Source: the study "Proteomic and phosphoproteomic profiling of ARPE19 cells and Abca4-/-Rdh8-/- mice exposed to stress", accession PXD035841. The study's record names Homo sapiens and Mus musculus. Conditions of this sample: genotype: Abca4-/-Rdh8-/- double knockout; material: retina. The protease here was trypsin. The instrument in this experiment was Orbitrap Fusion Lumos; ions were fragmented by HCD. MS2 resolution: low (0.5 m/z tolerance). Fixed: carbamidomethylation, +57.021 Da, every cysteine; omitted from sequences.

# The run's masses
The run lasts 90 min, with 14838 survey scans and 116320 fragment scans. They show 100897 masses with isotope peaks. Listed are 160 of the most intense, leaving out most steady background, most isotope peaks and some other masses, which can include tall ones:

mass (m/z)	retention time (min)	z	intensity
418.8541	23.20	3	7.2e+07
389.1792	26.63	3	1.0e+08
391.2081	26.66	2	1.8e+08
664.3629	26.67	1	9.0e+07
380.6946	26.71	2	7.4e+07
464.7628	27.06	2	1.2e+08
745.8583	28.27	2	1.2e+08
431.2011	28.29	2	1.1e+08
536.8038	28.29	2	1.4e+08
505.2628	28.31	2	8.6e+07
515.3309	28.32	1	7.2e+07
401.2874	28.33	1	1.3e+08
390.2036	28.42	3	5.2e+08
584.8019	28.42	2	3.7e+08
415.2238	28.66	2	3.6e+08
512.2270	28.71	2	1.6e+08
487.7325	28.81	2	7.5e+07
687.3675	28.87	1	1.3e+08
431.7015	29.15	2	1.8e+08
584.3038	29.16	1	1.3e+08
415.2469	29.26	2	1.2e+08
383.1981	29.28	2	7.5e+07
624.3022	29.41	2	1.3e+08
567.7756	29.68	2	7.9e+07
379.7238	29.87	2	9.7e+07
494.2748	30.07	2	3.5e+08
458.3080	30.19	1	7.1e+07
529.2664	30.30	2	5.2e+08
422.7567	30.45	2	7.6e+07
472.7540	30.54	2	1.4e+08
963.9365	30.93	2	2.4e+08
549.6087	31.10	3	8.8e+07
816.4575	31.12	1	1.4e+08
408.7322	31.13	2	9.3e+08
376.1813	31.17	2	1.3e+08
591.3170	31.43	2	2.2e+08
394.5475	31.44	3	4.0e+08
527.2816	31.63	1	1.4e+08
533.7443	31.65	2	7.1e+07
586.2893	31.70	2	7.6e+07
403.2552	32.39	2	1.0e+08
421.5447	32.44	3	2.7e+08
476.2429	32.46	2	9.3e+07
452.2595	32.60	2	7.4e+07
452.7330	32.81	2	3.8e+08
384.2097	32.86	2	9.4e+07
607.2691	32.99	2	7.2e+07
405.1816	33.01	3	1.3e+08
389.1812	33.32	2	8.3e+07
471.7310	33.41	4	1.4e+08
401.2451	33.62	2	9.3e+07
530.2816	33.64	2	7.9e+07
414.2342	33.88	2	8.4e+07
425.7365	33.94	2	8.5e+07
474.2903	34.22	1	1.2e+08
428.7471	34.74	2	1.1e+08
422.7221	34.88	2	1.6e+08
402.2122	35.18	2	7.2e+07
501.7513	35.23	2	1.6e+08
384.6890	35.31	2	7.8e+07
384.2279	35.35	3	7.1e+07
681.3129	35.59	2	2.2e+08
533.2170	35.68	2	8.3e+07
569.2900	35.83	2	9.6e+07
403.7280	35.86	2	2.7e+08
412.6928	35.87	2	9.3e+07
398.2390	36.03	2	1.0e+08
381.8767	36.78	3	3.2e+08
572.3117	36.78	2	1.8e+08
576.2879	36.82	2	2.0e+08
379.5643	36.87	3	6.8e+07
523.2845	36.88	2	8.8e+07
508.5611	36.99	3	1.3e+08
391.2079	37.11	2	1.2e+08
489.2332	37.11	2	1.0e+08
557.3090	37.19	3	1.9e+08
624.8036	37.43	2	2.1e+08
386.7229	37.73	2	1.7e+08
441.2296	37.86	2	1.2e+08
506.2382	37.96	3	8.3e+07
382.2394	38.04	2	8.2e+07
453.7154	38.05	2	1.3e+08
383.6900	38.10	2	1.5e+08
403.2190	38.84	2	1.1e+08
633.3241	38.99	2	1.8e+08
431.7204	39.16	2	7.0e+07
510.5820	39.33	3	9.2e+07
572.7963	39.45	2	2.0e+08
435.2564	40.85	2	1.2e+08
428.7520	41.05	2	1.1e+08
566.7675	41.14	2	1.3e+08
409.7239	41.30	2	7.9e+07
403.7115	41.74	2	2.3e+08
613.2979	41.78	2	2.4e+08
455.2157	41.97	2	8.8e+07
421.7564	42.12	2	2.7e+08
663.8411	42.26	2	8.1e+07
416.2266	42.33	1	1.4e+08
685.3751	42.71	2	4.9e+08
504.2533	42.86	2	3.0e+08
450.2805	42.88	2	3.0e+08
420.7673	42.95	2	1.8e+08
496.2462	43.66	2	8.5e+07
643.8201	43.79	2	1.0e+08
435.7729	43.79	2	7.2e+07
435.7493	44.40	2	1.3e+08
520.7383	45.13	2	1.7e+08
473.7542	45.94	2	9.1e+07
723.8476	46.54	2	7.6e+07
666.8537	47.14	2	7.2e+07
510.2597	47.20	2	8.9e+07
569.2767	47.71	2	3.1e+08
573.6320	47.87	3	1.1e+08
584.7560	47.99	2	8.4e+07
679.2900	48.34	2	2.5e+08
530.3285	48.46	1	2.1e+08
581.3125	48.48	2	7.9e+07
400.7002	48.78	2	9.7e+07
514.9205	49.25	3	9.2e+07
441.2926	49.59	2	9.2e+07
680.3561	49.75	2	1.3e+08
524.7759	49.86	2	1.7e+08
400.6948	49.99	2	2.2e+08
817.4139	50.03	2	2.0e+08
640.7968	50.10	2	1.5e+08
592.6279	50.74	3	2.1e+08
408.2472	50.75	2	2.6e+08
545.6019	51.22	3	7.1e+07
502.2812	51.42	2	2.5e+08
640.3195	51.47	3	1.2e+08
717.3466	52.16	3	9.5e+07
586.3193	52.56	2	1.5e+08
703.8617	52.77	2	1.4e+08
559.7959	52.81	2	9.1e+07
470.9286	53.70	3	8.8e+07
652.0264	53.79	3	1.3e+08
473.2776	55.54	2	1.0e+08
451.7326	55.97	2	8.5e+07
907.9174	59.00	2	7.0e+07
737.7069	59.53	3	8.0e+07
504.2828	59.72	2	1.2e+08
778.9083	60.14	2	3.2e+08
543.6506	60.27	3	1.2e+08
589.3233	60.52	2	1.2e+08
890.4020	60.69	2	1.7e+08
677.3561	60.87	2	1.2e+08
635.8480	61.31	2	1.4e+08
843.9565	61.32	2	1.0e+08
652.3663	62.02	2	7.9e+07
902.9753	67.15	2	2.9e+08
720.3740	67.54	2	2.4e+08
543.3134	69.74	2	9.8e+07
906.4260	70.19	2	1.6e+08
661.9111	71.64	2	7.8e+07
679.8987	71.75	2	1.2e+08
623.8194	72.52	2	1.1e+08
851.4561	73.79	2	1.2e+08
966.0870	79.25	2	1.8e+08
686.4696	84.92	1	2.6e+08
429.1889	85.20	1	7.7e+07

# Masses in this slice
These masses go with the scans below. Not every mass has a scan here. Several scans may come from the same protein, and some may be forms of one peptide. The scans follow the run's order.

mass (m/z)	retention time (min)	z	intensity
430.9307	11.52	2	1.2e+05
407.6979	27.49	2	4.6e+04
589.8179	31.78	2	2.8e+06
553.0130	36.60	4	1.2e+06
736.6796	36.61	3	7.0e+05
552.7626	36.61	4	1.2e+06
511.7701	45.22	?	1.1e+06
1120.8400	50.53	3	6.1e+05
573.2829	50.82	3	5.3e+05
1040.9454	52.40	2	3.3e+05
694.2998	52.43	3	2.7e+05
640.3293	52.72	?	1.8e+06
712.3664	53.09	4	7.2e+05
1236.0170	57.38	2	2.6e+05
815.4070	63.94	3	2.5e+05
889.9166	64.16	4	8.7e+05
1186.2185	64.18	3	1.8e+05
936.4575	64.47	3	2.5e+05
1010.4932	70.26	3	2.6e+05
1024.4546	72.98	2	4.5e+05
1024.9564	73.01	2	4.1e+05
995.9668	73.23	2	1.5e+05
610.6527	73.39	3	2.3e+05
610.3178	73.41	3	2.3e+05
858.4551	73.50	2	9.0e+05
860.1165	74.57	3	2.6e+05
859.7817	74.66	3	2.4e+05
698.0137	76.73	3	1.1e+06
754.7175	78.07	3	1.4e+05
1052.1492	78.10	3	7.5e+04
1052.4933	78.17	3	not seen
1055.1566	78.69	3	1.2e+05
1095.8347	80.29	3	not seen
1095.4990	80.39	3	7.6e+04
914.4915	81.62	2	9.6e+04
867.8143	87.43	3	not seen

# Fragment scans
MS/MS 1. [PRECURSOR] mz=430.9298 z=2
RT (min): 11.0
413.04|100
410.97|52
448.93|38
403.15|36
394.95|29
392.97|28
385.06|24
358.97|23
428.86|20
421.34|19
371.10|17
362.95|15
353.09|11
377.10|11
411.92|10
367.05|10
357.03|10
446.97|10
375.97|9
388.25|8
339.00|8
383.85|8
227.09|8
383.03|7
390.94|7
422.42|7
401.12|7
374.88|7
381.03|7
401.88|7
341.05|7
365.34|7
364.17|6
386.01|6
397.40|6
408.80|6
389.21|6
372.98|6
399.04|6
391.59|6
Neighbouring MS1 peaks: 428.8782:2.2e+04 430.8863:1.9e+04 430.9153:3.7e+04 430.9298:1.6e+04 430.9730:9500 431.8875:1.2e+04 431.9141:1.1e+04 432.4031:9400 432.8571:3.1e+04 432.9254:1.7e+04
Ranking: unidentified

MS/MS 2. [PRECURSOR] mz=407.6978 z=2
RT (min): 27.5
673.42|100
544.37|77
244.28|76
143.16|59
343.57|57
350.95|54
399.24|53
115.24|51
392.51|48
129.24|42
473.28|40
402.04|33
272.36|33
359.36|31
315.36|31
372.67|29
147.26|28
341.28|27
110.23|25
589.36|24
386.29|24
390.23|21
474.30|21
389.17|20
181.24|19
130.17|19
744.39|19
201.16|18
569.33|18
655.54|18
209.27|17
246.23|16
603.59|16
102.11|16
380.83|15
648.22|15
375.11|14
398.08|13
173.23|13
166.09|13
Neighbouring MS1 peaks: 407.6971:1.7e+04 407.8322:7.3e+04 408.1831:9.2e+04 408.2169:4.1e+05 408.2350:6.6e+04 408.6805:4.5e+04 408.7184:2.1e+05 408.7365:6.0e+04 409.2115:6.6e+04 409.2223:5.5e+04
Ranking: {"NETEPPK": "55%"}
From: Ribosome quality control complex subunit NEMF (NEMF, O60524, Homo sapiens), if the peptide is right
Peak assignments: 147.26 y1, 244.28 y2, 341.28 y3, 350.95 y6(2+), 474.30 b4, 129.24 y1-H2O

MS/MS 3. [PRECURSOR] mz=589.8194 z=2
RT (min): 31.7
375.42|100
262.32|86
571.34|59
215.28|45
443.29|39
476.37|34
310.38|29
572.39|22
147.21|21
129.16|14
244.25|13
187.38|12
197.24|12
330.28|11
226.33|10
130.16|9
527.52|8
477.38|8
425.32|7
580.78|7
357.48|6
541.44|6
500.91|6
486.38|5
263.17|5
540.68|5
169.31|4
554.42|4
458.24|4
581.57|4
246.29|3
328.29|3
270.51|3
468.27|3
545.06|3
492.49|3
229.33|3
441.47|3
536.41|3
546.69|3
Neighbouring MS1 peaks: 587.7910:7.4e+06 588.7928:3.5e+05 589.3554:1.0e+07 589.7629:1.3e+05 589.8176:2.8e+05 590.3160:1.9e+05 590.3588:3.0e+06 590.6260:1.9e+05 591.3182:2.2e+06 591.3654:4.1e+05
Ranking: none found

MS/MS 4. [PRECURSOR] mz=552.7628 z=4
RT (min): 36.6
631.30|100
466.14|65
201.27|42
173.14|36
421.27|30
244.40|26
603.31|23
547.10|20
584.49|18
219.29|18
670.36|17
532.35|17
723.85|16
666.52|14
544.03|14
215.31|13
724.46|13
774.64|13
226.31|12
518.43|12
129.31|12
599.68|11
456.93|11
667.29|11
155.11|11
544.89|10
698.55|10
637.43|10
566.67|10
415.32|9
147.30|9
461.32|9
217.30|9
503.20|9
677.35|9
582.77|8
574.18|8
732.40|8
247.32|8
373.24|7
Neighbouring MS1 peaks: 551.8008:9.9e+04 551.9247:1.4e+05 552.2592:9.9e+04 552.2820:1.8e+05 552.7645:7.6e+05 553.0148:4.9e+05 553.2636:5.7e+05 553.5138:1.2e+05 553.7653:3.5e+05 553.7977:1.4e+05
Ranking: {"AEVDMDTDAPQVSHKPGGEPK": "99%"}
From: Cytoplasmic dynein 1 heavy chain 1 (Dync1h1, Q9JHU4)
Peak assignments: 147.30 y1, 373.24 y3, 584.49 y6, 582.77 y11(2+), 631.30 y12(2+), 421.27 y12(3+), 666.52 y13(2+), 774.64 y15(2+), 670.36 y19(3+), 201.27 b2, 415.32 b4, 129.31 y1-H2O, 226.31 y2-H2O, 173.14 a2, 244.40 y2 or y5(2+), 518.43 y10(2+) or a5

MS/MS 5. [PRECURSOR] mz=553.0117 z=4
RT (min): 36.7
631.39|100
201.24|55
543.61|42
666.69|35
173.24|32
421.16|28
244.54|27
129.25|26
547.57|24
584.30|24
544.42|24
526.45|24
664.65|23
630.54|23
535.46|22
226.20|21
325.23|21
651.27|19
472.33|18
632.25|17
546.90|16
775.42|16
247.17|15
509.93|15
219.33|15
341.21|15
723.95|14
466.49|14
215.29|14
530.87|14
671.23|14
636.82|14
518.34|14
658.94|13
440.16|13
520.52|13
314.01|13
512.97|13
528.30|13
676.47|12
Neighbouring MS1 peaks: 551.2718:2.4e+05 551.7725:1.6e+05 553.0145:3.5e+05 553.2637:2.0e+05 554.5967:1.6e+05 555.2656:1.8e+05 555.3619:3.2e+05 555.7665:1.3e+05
Ranking: {"AEVDMDTDAPQVSHKPGGEPK at M+1": "85%"}
From: Cytoplasmic dynein 1 heavy chain 1 (Dync1h1, Q9JHU4)
Peak assignments: 584.30 y6, 421.16 y12(3+), 666.69 y13(2+), 723.95 y14(2+), 201.24 b2, 636.82 b12(2+), 129.25 y1-H2O, 226.20 y2-H2O, 528.30 b5-H2O, 173.24 a2, 244.54 y5(2+) or y2, 518.34 y10(2+) or a5

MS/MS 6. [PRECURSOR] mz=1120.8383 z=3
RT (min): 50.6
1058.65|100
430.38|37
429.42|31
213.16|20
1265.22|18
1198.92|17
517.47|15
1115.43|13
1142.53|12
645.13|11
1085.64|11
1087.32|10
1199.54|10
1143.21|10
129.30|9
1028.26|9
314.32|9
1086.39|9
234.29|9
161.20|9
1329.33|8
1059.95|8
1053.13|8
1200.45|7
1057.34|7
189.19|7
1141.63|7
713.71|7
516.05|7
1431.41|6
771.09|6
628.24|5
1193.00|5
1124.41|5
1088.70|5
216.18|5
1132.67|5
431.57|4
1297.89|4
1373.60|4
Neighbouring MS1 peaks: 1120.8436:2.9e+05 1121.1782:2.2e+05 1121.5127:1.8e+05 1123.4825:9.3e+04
Ranking: {"TSPDTDSEMLIDQSPSDDKGHTEENLSPVSK at M+1": "35%", "TSPDTDSEMLIDQ[+0.9840]SPSDDKGHTEENLSPVSK": "25%", "TSPDTDSEMLIDQSPSDDKGHTEEN[+0.9840]LSPVSK": "20%"}
From: Soluble lamin-associated protein of 75 kDa (Fam169a, Q5XG69), if the peptide is right
Peak assignments (first sequence): 234.29 y2, 430.38 y4, 517.47 y5, 1297.89 y12, 713.71 y13(2+), 771.09 y14(2+), 1028.26 y19(2+), 1142.53 y21(2+), 1198.92 y22(2+), 1087.32 y30(3+), 189.19 b2, 129.30 y1-H2O, 161.20 a2, 1085.64 y20(2+) or y10-H2O, 431.57 y4 13C

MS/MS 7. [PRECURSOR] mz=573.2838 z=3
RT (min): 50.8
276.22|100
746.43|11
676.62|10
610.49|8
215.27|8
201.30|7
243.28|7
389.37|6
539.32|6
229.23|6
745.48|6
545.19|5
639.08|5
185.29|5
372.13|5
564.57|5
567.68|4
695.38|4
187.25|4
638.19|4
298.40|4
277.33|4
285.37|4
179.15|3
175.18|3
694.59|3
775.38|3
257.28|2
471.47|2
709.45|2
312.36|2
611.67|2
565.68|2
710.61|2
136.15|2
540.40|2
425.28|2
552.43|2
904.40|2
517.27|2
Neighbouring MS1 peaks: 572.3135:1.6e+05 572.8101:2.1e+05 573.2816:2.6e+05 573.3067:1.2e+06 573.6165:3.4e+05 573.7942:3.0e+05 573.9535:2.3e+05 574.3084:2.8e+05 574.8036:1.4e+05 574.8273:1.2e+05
Ranking: {"VETIGDAYCVAGGLHR": "99%"}
From: Guanylate cyclase soluble subunit alpha-1 (Gucy1a1, Q9ERL9)
Peak assignments: 175.18 y1, 539.32 y5, 709.45 y7, 745.48 y14(2+), 229.23 b2, 201.30 a2, 136.15 imm(Y), 540.40 y5 13C

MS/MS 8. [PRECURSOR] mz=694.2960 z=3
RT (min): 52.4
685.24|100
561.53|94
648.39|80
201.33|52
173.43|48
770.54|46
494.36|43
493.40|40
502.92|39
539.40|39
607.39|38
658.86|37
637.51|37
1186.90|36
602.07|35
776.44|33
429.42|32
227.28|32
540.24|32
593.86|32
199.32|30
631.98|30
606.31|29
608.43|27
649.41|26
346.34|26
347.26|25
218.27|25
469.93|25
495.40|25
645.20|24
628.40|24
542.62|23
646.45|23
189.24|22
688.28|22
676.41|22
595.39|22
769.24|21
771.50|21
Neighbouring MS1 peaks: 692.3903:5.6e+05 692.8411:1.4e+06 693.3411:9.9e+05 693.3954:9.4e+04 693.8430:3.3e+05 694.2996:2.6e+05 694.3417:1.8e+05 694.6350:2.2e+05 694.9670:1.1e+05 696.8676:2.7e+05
Ranking: {"TSPDTDSEMLIDQSPSDDK": "90%"}
From: Soluble lamin-associated protein of 75 kDa (Fam169a, Q5XG69)
Peak assignments: 561.53 y5, 648.39 y6, 776.44 y7, 502.92 y9(2+), 189.24 b2, 539.40 b10(2+), 676.41 a7, 649.41 y6 13C

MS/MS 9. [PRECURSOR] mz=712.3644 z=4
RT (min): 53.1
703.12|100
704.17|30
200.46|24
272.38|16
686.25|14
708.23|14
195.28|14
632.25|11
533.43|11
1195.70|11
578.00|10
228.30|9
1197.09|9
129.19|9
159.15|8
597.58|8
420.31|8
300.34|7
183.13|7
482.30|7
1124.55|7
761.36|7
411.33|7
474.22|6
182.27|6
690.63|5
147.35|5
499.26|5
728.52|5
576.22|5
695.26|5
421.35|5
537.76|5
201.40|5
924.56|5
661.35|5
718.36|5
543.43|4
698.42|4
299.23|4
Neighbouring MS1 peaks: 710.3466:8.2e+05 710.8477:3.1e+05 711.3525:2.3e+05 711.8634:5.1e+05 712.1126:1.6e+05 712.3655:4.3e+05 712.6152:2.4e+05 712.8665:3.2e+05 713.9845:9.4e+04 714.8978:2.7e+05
Ranking: {"GHIEDCGHWTQIEKPTEVNQILIK at M+1": "60%"}
From: Bifunctional epoxide hydrolase 2 (Ephx2, P34914), if the peptide is right
Peak assignments: 147.35 y1, 728.52 y6, 578.00 y10(2+), 195.28 b2, 661.35 b11(2+), 129.19 y1-H2O, 597.58 b10(2+) or y5-NH3, 159.15 imm(W)

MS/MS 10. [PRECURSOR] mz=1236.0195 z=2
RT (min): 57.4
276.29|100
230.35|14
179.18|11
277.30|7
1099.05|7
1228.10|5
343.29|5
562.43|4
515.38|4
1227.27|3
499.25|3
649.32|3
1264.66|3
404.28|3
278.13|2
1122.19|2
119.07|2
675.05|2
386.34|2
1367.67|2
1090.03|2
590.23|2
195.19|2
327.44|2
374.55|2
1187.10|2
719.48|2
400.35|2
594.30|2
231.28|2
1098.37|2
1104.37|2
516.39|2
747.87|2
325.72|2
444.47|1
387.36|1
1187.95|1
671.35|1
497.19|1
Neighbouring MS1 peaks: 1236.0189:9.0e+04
Ranking: {"TQLGDCSGIGDPTHYGYSTGQPC": "99%"}
From: Sodium/potassium-transporting ATPase subunit beta-2 (Atp1b2, P14231)
Peak assignments: 179.18 y1, 276.29 y2, 404.28 y3, 562.43 y5, 649.32 y6, 1367.67 y12, 230.35 b2, 343.29 b3, 400.35 b4, 515.38 b5, 386.34 y3-H2O, 1227.27 precursor-H2O(2+), 516.39 b5 13C

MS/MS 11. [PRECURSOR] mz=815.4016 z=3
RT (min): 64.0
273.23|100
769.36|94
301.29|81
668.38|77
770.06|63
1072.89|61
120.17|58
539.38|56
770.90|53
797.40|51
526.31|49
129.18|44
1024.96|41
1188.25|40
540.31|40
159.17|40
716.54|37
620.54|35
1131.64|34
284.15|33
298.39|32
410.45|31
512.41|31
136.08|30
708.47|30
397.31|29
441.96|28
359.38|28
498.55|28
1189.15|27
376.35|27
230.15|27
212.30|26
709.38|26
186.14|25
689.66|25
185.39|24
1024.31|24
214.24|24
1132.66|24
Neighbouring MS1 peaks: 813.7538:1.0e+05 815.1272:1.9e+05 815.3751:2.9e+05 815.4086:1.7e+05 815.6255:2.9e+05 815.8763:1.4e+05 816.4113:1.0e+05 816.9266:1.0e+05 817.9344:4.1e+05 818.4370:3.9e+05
Ranking: none found

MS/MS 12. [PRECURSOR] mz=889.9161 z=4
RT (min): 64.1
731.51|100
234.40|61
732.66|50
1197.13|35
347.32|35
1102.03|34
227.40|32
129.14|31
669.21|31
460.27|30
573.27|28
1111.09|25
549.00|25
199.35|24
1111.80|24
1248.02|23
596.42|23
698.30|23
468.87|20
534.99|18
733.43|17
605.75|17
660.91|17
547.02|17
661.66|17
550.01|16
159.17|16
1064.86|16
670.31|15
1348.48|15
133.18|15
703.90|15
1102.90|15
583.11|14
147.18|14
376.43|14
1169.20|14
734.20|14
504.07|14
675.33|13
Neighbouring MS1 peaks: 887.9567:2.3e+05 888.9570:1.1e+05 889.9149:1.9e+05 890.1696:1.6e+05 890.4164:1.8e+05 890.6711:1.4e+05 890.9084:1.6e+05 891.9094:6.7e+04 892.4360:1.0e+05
Ranking: {"KECENCDCLQGFQLTHSLGGGTGSGMGTLLISK at M+1": "85%"}
From: Tubulin beta-3 chain (Tubb3, Q9ERD7)
Peak assignments: 147.18 y1, 234.40 y2, 347.32 y3, 460.27 y4, 573.27 y5, 731.51 y7, 504.07 y10(2+), 583.11 y12(2+), 547.02 b4, 468.87 b7(2+), 549.00 b8(2+), 669.21 b10(2+), 1111.09 b18(2+), 129.14 y1-H2O, 1102.03 b18-H2O(2+), 732.66 y7 13C

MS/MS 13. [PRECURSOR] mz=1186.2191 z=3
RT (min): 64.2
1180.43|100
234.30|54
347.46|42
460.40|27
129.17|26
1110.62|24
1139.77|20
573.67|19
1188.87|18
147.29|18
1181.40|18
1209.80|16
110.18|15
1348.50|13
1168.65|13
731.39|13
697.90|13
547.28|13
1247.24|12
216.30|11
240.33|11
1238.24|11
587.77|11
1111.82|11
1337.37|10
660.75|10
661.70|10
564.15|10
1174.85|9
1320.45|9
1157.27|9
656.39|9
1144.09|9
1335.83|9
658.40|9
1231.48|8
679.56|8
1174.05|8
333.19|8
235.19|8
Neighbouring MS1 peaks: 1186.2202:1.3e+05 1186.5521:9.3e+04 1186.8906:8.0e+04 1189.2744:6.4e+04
Ranking: {"KECENCDCLQGFQLTHSLGGGTGSGMGTLLISK at M+1": "85%"}
From: Tubulin beta-3 chain (Tubb3, Q9ERD7)
Peak assignments: 147.29 y1, 234.30 y2, 347.46 y3, 460.40 y4, 573.67 y5, 731.39 y7, 1335.83 y15, 1174.05 y24(2+), 547.28 b4, 1209.80 b9, 697.90 b11(2+), 1139.77 b19(2+), 1247.24 b22(2+), 129.17 y1-H2O, 216.30 y2-H2O, 240.33 b2-H2O, 1238.24 b22-H2O(2+), 110.18 imm(H)

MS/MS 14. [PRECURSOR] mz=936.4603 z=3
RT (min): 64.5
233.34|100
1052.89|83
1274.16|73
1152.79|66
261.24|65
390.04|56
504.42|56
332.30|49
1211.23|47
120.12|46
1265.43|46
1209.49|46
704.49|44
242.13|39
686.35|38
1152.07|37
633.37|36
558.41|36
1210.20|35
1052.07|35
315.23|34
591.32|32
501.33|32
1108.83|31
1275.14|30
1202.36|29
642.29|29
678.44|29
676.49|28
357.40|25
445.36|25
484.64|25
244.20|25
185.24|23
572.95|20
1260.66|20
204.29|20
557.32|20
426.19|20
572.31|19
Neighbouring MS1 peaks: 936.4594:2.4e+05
Ranking: {"FIQDSIFGLCPHMTEDNKDLIQGK at M+1": "90%"}
Peak assignments: 204.29 y2, 332.30 y3, 445.36 y4, 558.41 y5, 1052.07 y18(2+), 1108.83 y19(2+), 1152.07 y20(2+), 1209.49 y21(2+), 261.24 b2, 504.42 b4, 591.32 b5, 704.49 b6, 315.23 y3-NH3, 233.34 a2, 676.49 a6, 1260.66 y11 or b11-H2O, 120.12 imm(F)

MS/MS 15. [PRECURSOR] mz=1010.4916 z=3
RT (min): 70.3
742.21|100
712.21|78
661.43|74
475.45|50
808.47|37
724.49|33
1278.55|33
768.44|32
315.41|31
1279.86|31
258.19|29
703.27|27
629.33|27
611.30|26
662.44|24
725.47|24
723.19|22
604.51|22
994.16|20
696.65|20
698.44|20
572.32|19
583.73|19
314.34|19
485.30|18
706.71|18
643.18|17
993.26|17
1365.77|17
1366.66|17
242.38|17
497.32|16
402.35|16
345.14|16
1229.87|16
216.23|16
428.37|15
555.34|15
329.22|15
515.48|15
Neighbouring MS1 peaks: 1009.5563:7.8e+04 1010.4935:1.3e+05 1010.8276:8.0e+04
Ranking: {"SGLSQVNQHDIDQLQSDAVNAFGESLQK at M+1": "70%"}
From: MKIAA0225 protein (Nup205, Q6ZQG1), if the peptide is right
Peak assignments: 475.45 y4, 604.51 y5, 661.43 y6, 808.47 y7, 497.32 y9(2+), 1365.77 y13, 258.19 b3, 345.14 b4, 572.32 b6, 712.21 b13(2+), 768.44 b14(2+), 555.34 b6-NH3, 1278.55 y12 or y23(2+), 662.44 y6 13C, 1366.66 y13 13C

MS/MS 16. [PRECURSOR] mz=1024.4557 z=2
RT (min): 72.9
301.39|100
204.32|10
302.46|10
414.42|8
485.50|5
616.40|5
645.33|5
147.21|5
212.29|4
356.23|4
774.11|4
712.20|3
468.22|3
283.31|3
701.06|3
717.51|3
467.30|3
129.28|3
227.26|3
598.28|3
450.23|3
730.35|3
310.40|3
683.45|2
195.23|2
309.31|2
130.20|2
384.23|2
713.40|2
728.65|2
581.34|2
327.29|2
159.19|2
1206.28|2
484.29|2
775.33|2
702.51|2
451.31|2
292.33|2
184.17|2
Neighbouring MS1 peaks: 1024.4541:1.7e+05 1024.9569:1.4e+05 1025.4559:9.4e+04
Ranking: {"NPDGTMNLMNWECAIPGK": "99%"}
From: SUMO-conjugating enzyme UBC9 (Ube2i, P63280)
Peak assignments: 147.21 y1, 204.32 y2, 301.39 y3, 414.42 y4, 485.50 y5, 212.29 b2, 327.29 b3, 384.23 b4, 616.40 b6, 730.35 b7, 129.28 y1-H2O, 283.31 y3-H2O, 195.23 b2-NH3, 309.31 b3-H2O, 310.40 b3-NH3, 467.30 b5-H2O, 468.22 b5-NH3, 598.28 b6-H2O, 184.17 a2, 356.23 a4, 159.19 imm(W)

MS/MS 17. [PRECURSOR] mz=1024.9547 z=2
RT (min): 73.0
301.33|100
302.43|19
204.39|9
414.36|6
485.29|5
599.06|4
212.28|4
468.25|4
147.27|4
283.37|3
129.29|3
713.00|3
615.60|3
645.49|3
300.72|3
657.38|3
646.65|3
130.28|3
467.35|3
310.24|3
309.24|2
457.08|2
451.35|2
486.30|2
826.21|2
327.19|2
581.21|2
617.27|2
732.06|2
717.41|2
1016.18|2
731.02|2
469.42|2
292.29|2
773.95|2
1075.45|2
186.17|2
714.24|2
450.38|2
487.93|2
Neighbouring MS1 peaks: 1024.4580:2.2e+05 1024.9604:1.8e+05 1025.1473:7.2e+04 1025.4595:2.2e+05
Ranking: {"N[+0.9840]PDGTMNLMNWECAIPGK": "30%", "NPDGTMNLMNWECAIPGK at M+1": "25%", "NPDGTMNLMN[+0.9840]WECAIPGK": "15%", "NPDGTMN[+0.9840]LMNWECAIPGK": "10%"}
From: SUMO-conjugating enzyme UBC9 (Ube2i, P63280), if the peptide is right
Peak assignments (first sequence): 147.27 y1, 204.39 y2, 301.33 y3, 414.36 y4, 485.29 y5, 645.49 y6, 486.30 b5, 617.27 b6, 129.29 y1-H2O, 283.37 y3-H2O, 467.35 y5-H2O, 310.24 b3-H2O, 468.25 b5-H2O, 1016.18 precursor-H2O(2+)

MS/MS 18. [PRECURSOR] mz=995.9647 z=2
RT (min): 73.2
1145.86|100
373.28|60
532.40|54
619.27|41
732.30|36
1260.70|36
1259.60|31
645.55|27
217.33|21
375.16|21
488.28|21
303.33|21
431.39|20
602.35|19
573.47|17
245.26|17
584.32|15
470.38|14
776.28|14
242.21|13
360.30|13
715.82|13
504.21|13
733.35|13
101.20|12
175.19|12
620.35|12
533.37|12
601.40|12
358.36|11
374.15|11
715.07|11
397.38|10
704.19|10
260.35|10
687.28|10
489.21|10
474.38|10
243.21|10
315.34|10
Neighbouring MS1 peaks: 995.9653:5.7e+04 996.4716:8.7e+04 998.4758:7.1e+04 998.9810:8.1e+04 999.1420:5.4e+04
Ranking: {"MLQMDINPGCWITQQR": "99%"}
From: Guanylyl cyclase-activating protein 2 (Guca1b, Q8VBV8)
Peak assignments: 175.19 y1, 303.33 y2, 431.39 y3, 532.40 y4, 645.55 y5, 1145.86 y9, 573.47 y9(2+), 1259.60 y10, 687.28 y11(2+), 245.26 b2, 373.28 b3, 504.21 b4, 619.27 b5, 732.30 b6, 601.40 b5-H2O, 602.35 b5-NH3, 217.33 a2, 374.15 b3 13C, 533.37 y4 13C, 620.35 b5 13C, 733.35 b6 13C

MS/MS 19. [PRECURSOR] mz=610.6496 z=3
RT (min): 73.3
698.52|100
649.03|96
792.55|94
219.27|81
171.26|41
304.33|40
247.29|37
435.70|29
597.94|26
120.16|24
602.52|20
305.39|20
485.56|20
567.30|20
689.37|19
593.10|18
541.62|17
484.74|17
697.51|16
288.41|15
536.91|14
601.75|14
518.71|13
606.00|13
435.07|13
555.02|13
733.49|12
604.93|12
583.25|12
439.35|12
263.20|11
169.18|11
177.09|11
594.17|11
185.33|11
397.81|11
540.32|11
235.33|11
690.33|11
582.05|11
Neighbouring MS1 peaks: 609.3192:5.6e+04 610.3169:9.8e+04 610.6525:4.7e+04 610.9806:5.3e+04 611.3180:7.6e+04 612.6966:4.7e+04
Ranking: {"DMGMVTILVHN[+0.9840]TASALR": "60%"}
From: Bifunctional epoxide hydrolase 2 (Ephx2, P34914), if the peptide is right
Peak assignments: 288.41 y2, 733.49 y7, 485.56 y9(2+), 649.03 y12(2+), 698.52 y13(2+), 792.55 y15(2+), 247.29 b2, 304.33 b3, 219.27 a2, 604.93 precursor-H2O(3+)

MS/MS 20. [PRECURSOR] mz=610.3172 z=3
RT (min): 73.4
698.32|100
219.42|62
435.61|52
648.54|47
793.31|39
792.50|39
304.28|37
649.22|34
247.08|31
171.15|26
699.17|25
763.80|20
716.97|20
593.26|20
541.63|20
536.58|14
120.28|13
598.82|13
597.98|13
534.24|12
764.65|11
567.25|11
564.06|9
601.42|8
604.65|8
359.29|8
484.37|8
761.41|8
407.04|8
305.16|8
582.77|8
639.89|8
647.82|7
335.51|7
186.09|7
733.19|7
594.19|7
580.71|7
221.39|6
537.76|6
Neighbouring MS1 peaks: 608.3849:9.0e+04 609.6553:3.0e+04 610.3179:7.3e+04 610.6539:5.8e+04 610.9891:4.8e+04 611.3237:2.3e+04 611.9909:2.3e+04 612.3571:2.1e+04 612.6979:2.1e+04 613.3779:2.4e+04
Ranking: {"DMGMVTILVHNTASALR": "99%"}
From: Bifunctional epoxide hydrolase 2 (Ephx2, P34914)
Peak assignments: 359.29 y3, 435.61 y8(2+), 541.63 y10(2+), 648.54 y12(2+), 698.32 y13(2+), 763.80 y14(2+), 247.08 b2, 304.28 b3, 534.24 b5, 601.42 y6-NH3, 604.65 precursor-H2O(3+)

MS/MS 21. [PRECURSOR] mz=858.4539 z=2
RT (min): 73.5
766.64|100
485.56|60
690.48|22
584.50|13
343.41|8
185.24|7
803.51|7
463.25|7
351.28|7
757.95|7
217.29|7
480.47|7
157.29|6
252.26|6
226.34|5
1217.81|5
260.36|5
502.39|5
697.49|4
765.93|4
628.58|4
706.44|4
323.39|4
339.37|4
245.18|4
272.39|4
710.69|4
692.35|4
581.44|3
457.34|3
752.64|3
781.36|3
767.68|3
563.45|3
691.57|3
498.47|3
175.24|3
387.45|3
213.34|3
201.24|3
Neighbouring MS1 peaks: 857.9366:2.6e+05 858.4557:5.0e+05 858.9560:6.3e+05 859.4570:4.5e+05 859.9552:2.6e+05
Ranking: no peptide assigned

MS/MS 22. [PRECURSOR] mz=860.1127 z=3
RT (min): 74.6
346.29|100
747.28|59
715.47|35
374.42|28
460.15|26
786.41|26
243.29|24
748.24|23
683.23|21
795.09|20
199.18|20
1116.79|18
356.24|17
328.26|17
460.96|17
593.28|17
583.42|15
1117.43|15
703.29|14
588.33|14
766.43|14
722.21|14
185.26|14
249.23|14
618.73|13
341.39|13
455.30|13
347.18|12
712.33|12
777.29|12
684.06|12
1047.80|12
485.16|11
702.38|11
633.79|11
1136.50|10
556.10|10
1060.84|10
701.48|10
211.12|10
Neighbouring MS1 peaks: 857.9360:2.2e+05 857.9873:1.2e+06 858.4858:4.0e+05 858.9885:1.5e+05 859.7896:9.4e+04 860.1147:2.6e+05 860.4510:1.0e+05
Ranking: {"KNEIMVAPDKDYFLIVIQNPTE at M+1": "85%"}
From: Dynein light chain roadblock-type 1 (Dynlrb1, P62627)
Peak assignments: 249.23 y2, 346.29 y3, 460.15 y4, 588.33 y5, 701.48 y6, 485.16 b4, 715.47 b6, 786.41 b7, 703.29 b12(2+), 1116.79 b19(2+), 777.29 b20(3+), 328.26 y3-H2O, 243.29 b2 or b4(2+)

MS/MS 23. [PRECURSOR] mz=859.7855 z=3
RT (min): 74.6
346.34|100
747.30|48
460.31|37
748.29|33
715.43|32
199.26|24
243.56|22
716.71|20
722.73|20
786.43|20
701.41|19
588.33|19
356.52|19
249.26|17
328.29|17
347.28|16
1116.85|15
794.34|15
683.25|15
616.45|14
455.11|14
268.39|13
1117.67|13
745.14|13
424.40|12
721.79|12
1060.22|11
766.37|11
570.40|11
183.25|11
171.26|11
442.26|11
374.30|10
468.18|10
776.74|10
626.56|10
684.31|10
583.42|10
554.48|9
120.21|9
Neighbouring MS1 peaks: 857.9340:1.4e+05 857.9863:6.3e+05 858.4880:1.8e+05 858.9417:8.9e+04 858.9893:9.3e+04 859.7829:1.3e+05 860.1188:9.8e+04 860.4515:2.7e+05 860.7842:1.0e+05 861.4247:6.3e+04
Ranking: {"KNEIMVAPDKDYFLIVIQNPTE": "99%"}
From: Dynein light chain roadblock-type 1 (Dynlrb1, P62627)
Peak assignments: 249.26 y2, 346.34 y3, 460.31 y4, 588.33 y5, 701.41 y6, 243.56 b4(2+), 616.45 b5, 715.43 b6, 786.43 b7, 776.74 b13(2+), 626.56 b16(3+), 1116.85 b19(2+), 745.14 b19(3+), 328.29 y3-H2O, 570.40 y5-H2O, 442.26 y4-H2O or b8(2+), 120.21 imm(F)

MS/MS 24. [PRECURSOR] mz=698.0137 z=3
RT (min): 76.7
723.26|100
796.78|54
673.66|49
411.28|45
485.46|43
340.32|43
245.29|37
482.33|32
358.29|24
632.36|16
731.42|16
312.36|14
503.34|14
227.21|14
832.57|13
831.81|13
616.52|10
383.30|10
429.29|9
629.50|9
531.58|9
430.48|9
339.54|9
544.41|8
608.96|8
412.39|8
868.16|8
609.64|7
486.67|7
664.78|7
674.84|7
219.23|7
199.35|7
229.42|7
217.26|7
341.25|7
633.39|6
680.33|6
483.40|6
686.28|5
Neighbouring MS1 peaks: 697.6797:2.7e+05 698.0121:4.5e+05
Ranking: {"EDLAAFVEELDKVEAQER at M+1": "90%"}
From: DNA topoisomerase 2-beta (Top2b, Q64511)
Peak assignments: 503.34 y4, 632.36 y5, 731.42 y6, 544.41 y9(2+), 608.96 y10(2+), 673.66 y11(2+), 723.26 y12(2+), 796.78 y13(2+), 531.58 y13(3+), 831.81 y14(2+), 245.29 b2, 358.29 b3, 429.29 b4, 227.21 b2-H2O, 340.32 b3-H2O, 411.28 b4-H2O, 482.33 b5-H2O or y12(3+), 412.39 b4-H2O 13C, 633.39 y5 13C

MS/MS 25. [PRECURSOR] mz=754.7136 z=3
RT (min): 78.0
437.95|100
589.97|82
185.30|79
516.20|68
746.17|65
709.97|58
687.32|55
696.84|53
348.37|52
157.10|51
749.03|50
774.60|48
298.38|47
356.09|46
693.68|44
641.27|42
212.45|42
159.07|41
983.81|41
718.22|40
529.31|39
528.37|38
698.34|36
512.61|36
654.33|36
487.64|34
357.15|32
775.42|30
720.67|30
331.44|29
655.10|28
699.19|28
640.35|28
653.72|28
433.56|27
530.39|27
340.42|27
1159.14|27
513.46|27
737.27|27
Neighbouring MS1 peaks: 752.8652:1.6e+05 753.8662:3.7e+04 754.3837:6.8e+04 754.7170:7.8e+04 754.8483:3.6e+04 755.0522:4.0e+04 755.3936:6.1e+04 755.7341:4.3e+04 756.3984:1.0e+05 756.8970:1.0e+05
Ranking: {"LALTEWLQEFGVPHQ[+0.9840]YSSR": "85%"}
From: Protein O-GlcNAcase (Oga, Q9EQQ9)
Peak assignments: 512.61 y4, 641.27 y5, 516.20 y9(2+), 589.97 y10(2+), 654.33 y11(2+), 693.68 y17(3+), 185.30 b2, 298.38 b3, 528.37 b5, 331.44 y3-H2O, 157.10 a2 or y1-H2O, 749.03 precursor-H2O(3+), 159.07 imm(W)

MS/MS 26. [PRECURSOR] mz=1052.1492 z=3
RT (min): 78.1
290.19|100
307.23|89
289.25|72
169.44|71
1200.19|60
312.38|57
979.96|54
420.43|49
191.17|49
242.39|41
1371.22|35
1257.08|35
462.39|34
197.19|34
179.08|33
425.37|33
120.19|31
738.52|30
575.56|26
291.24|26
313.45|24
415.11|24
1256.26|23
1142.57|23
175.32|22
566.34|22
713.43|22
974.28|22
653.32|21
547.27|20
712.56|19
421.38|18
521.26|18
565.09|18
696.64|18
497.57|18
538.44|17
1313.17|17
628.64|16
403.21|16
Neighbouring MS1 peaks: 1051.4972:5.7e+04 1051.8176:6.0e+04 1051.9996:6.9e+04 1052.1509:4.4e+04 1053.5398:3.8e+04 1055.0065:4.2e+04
Ranking: {"AFPVDLLDN[+0.9840]CTHEELENSSEDYLSSLR": "40%", "AFPVDLLDNCTHEELEN[+0.9840]SSEDYLSSLR": "35%", "AFPVDLLDNCTHEELENSSEDYLSSLR at M+1": "5%"}
From: Soluble lamin-associated protein of 75 kDa (Fam169a, Q5XG69), if the peptide is right
Peak assignments (first sequence): 175.32 y1, 462.39 y4, 575.56 y5, 738.52 y6, 1200.19 y20(2+), 1313.17 y22(2+), 415.11 b4, 191.17 a2, 1142.57 y19(2+) or b20-H2O(2+), 120.19 imm(F)

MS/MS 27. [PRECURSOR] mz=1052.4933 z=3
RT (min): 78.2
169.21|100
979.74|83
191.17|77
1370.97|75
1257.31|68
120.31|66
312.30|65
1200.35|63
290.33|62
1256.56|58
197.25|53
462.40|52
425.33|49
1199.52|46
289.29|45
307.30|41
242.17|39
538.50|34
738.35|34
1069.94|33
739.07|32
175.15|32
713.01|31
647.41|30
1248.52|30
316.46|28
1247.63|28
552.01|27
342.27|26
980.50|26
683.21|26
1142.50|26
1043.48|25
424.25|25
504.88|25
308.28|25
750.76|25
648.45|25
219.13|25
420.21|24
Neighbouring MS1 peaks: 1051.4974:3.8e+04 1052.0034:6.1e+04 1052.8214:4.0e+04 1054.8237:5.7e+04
Ranking: {"AFPVDLLDN[+0.9840]CTHEELENSSEDYLSSLR at M+1": "45%", "AFPVDLLDNCTHEELEN[+0.9840]SSEDYLSSLR at M+1": "25%", "AFPVDLLDNCTHEELENSSEDYLSSLR at M+2": "15%"}
The 1 Da shift has two readings: isotope or deamidation.
From: Soluble lamin-associated protein of 75 kDa (Fam169a, Q5XG69)
Peak assignments (first sequence): 175.15 y1, 462.40 y4, 738.35 y6, 1200.35 y20(2+), 1256.56 y21(2+), 1370.97 y23(2+), 979.74 y25(3+), 219.13 b2, 316.46 b3, 1247.63 b11, 1043.48 b18(2+), 191.17 a2, 1142.50 y19(2+) or b20-H2O(2+), 120.31 imm(F)

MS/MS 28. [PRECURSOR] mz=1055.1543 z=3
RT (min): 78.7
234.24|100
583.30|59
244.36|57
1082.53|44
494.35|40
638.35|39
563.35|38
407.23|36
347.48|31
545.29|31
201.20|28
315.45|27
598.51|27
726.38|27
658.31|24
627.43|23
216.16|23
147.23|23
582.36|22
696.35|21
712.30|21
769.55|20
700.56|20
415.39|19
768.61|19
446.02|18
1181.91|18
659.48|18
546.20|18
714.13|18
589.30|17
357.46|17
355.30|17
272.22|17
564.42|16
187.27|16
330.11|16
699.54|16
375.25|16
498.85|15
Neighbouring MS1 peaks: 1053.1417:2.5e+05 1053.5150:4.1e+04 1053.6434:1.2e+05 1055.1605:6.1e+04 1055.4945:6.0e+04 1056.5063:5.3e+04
Ranking: {"TLGYQYDPEQLDLAENMVSQNDGSFISK at M+1": "50%", "TLGYQYDPEQLDLAEN[+0.9840]MVSQNDGSFISK": "30%", "TLGYQYDPEQ[+0.9840]LDLAENMVSQNDGSFISK": "5%"}
From: Nectin-1 (Nectin1, Q9JKF6)
Peak assignments (first sequence): 147.23 y1, 234.24 y2, 347.48 y3, 494.35 y4, 638.35 y6, 1082.53 y10, 714.13 y13(2+), 272.22 b3, 563.35 b5, 726.38 b6, 598.51 b10(2+), 216.16 y2-H2O, 545.29 b5-H2O, 187.27 a2, 244.36 a3, 564.42 b5 13C

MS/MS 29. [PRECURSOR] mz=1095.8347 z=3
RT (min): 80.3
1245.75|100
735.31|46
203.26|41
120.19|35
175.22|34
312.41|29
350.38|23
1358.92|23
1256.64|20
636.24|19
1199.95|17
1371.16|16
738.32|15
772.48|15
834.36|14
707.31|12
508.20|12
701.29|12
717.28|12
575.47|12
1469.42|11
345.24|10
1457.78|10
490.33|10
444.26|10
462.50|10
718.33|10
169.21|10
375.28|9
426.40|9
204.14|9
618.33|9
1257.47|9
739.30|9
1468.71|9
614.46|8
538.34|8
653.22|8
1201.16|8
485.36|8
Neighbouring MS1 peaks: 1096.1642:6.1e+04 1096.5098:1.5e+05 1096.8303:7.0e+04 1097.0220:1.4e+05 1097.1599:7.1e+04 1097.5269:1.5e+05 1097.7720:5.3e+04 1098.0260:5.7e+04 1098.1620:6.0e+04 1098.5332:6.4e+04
Ranking: {"MAFPVDLLDNCTHEELEN[+0.9840]SSEDYLSSLR": "35%", "MAFPVDLLDN[+0.9840]CTHEELENSSEDYLSSLR": "25%", "MAFPVDLLDNCTHEELENSSEDYLSSLR at M+1": "15%"}
From: Soluble lamin-associated protein of 75 kDa (Fam169a, Q5XG69), if the peptide is right
Peak assignments (first sequence): 175.22 y1, 375.28 y3, 462.50 y4, 575.47 y5, 738.32 y6, 701.29 y12(2+), 1199.95 y20(2+), 1256.64 y21(2+), 1468.71 y25(2+), 203.26 b2, 350.38 b3, 444.26 y4-H2O or b8(2+), 120.19 imm(F), 739.30 y6 13C

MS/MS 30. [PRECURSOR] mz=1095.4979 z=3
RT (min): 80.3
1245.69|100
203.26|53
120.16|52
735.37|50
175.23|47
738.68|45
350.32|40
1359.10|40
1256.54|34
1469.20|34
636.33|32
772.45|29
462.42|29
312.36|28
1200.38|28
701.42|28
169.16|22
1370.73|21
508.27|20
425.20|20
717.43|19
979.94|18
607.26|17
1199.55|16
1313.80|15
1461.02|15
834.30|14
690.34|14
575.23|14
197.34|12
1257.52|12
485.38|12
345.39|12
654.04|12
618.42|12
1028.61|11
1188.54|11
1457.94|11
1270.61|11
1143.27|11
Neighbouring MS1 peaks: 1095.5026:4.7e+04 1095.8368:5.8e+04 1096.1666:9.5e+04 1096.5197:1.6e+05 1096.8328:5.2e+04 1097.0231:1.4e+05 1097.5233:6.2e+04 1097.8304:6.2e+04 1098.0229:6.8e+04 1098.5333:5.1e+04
Ranking: {"MAFPVDLLDNCTHEELENSSEDYLSSLR": "90%"}
From: Soluble lamin-associated protein of 75 kDa (Fam169a, Q5XG69)
Peak assignments: 175.23 y1, 462.42 y4, 738.68 y6, 1270.61 y11, 1199.55 y20(2+), 1256.54 y21(2+), 1028.61 y26(3+), 203.26 b2, 350.32 b3, 1143.27 b20-H2O(2+), 120.16 imm(F)

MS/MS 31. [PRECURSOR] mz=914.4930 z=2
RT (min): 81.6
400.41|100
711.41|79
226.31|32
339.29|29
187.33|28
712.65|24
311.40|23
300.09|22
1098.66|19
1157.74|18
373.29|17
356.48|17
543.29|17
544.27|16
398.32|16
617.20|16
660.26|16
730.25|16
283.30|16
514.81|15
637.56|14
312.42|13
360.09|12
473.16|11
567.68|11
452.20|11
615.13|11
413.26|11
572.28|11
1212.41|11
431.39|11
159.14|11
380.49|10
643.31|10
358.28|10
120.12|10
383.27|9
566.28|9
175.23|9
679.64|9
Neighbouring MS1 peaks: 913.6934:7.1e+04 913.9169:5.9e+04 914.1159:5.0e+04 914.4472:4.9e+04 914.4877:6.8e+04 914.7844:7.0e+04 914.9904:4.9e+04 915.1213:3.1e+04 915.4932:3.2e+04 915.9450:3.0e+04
Ranking: {"WADLMLVAPLDANTLGK": "55%", "QVQLGQECGQGLKVKR": "10%"}
More than one peptide fits the precursor and some of the fragments.
From: Phosphopantothenoylcysteine decarboxylase (Ppcdc, Q8BZB2), if the peptide is right
Peak assignments (first sequence): 1098.66 y11, 373.29 b3, 617.20 b5, 730.25 b6, 300.09 y3-NH3

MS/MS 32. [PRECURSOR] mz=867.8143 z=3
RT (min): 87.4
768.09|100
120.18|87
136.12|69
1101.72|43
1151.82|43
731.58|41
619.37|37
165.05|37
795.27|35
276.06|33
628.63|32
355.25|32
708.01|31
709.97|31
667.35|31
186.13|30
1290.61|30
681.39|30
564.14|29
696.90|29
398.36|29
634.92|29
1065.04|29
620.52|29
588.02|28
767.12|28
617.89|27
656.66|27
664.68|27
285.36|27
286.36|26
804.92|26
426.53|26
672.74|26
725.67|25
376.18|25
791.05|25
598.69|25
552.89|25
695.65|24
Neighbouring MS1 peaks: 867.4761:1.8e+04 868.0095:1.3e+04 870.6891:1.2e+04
Ranking: unknown

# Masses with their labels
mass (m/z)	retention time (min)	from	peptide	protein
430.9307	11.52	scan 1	unknown	-
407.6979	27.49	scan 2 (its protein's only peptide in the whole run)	NETEPPK (uncertain)	NEMF, if the peptide is right (rests on one peptide)
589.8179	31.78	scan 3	unknown	-
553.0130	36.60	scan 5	AEVDMDTDAPQVSHKPGGEPK at M+1	Dync1h1
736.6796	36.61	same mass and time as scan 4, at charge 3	AEVDMDTDAPQVSHKPGGEPK	Dync1h1
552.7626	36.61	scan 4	AEVDMDTDAPQVSHKPGGEPK	Dync1h1
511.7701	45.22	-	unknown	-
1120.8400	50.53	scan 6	TSPDTDSEMLIDQSPSDDKGHTEENLSPVSK at M+1 (only a guess)	Fam169a, if the peptide is right
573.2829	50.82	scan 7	VETIGDAYCVAGGLHR	Gucy1a1
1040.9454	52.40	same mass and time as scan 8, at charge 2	TSPDTDSEMLIDQSPSDDK	Fam169a
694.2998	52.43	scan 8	TSPDTDSEMLIDQSPSDDK	Fam169a
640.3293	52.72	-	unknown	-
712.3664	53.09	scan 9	GHIEDCGHWTQIEKPTEVNQILIK at M+1 (uncertain)	Ephx2, if the peptide is right
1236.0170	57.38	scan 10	TQLGDCSGIGDPTHYGYSTGQPC	Atp1b2
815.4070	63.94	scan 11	unknown	-
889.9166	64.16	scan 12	KECENCDCLQGFQLTHSLGGGTGSGMGTLLISK at M+1	Tubb3
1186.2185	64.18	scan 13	KECENCDCLQGFQLTHSLGGGTGSGMGTLLISK at M+1	Tubb3
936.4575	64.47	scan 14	FIQDSIFGLCPHMTEDNKDLIQGK at M+1	-
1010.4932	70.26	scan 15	SGLSQVNQHDIDQLQSDAVNAFGESLQK at M+1 (uncertain)	Nup205, if the peptide is right
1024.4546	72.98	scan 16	NPDGTMNLMNWECAIPGK	Ube2i
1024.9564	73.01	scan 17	N[+0.9840]PDGTMNLMNWECAIPGK (only a guess)	Ube2i, if the peptide is right
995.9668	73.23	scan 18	MLQMDINPGCWITQQR	Guca1b
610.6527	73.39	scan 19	DMGMVTILVHN[+0.9840]TASALR (uncertain)	Ephx2, if the peptide is right
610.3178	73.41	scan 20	DMGMVTILVHNTASALR	Ephx2
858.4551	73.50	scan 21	unknown	-
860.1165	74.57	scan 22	KNEIMVAPDKDYFLIVIQNPTE at M+1	Dynlrb1
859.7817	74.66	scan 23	KNEIMVAPDKDYFLIVIQNPTE	Dynlrb1
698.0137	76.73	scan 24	EDLAAFVEELDKVEAQER at M+1	Top2b
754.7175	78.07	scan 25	LALTEWLQEFGVPHQ[+0.9840]YSSR	Oga
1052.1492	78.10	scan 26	AFPVDLLDN[+0.9840]CTHEELENSSEDYLSSLR (only a guess)	Fam169a, if the peptide is right
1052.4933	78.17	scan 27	AFPVDLLDN[+0.9840]CTHEELENSSEDYLSSLR at M+1 (uncertain)	Fam169a
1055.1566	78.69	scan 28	TLGYQYDPEQLDLAENMVSQNDGSFISK at M+1 (modification uncertain)	Nectin1
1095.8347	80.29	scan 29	MAFPVDLLDNCTHEELEN[+0.9840]SSEDYLSSLR (only a guess)	Fam169a, if the peptide is right
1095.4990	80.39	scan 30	MAFPVDLLDNCTHEELENSSEDYLSSLR	Fam169a
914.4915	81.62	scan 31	WADLMLVAPLDANTLGK (uncertain)	Ppcdc, if the peptide is right
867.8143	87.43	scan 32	unknown	-

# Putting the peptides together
- Scans 8, 27 and 30: 3 peptides of Soluble lamin-associated protein of 75 kDa (Fam169a, Q5XG69). These scans cover residues 1-28 and 486-504 of its 665 residues. Scans 6, 26 and 29 may belong here too.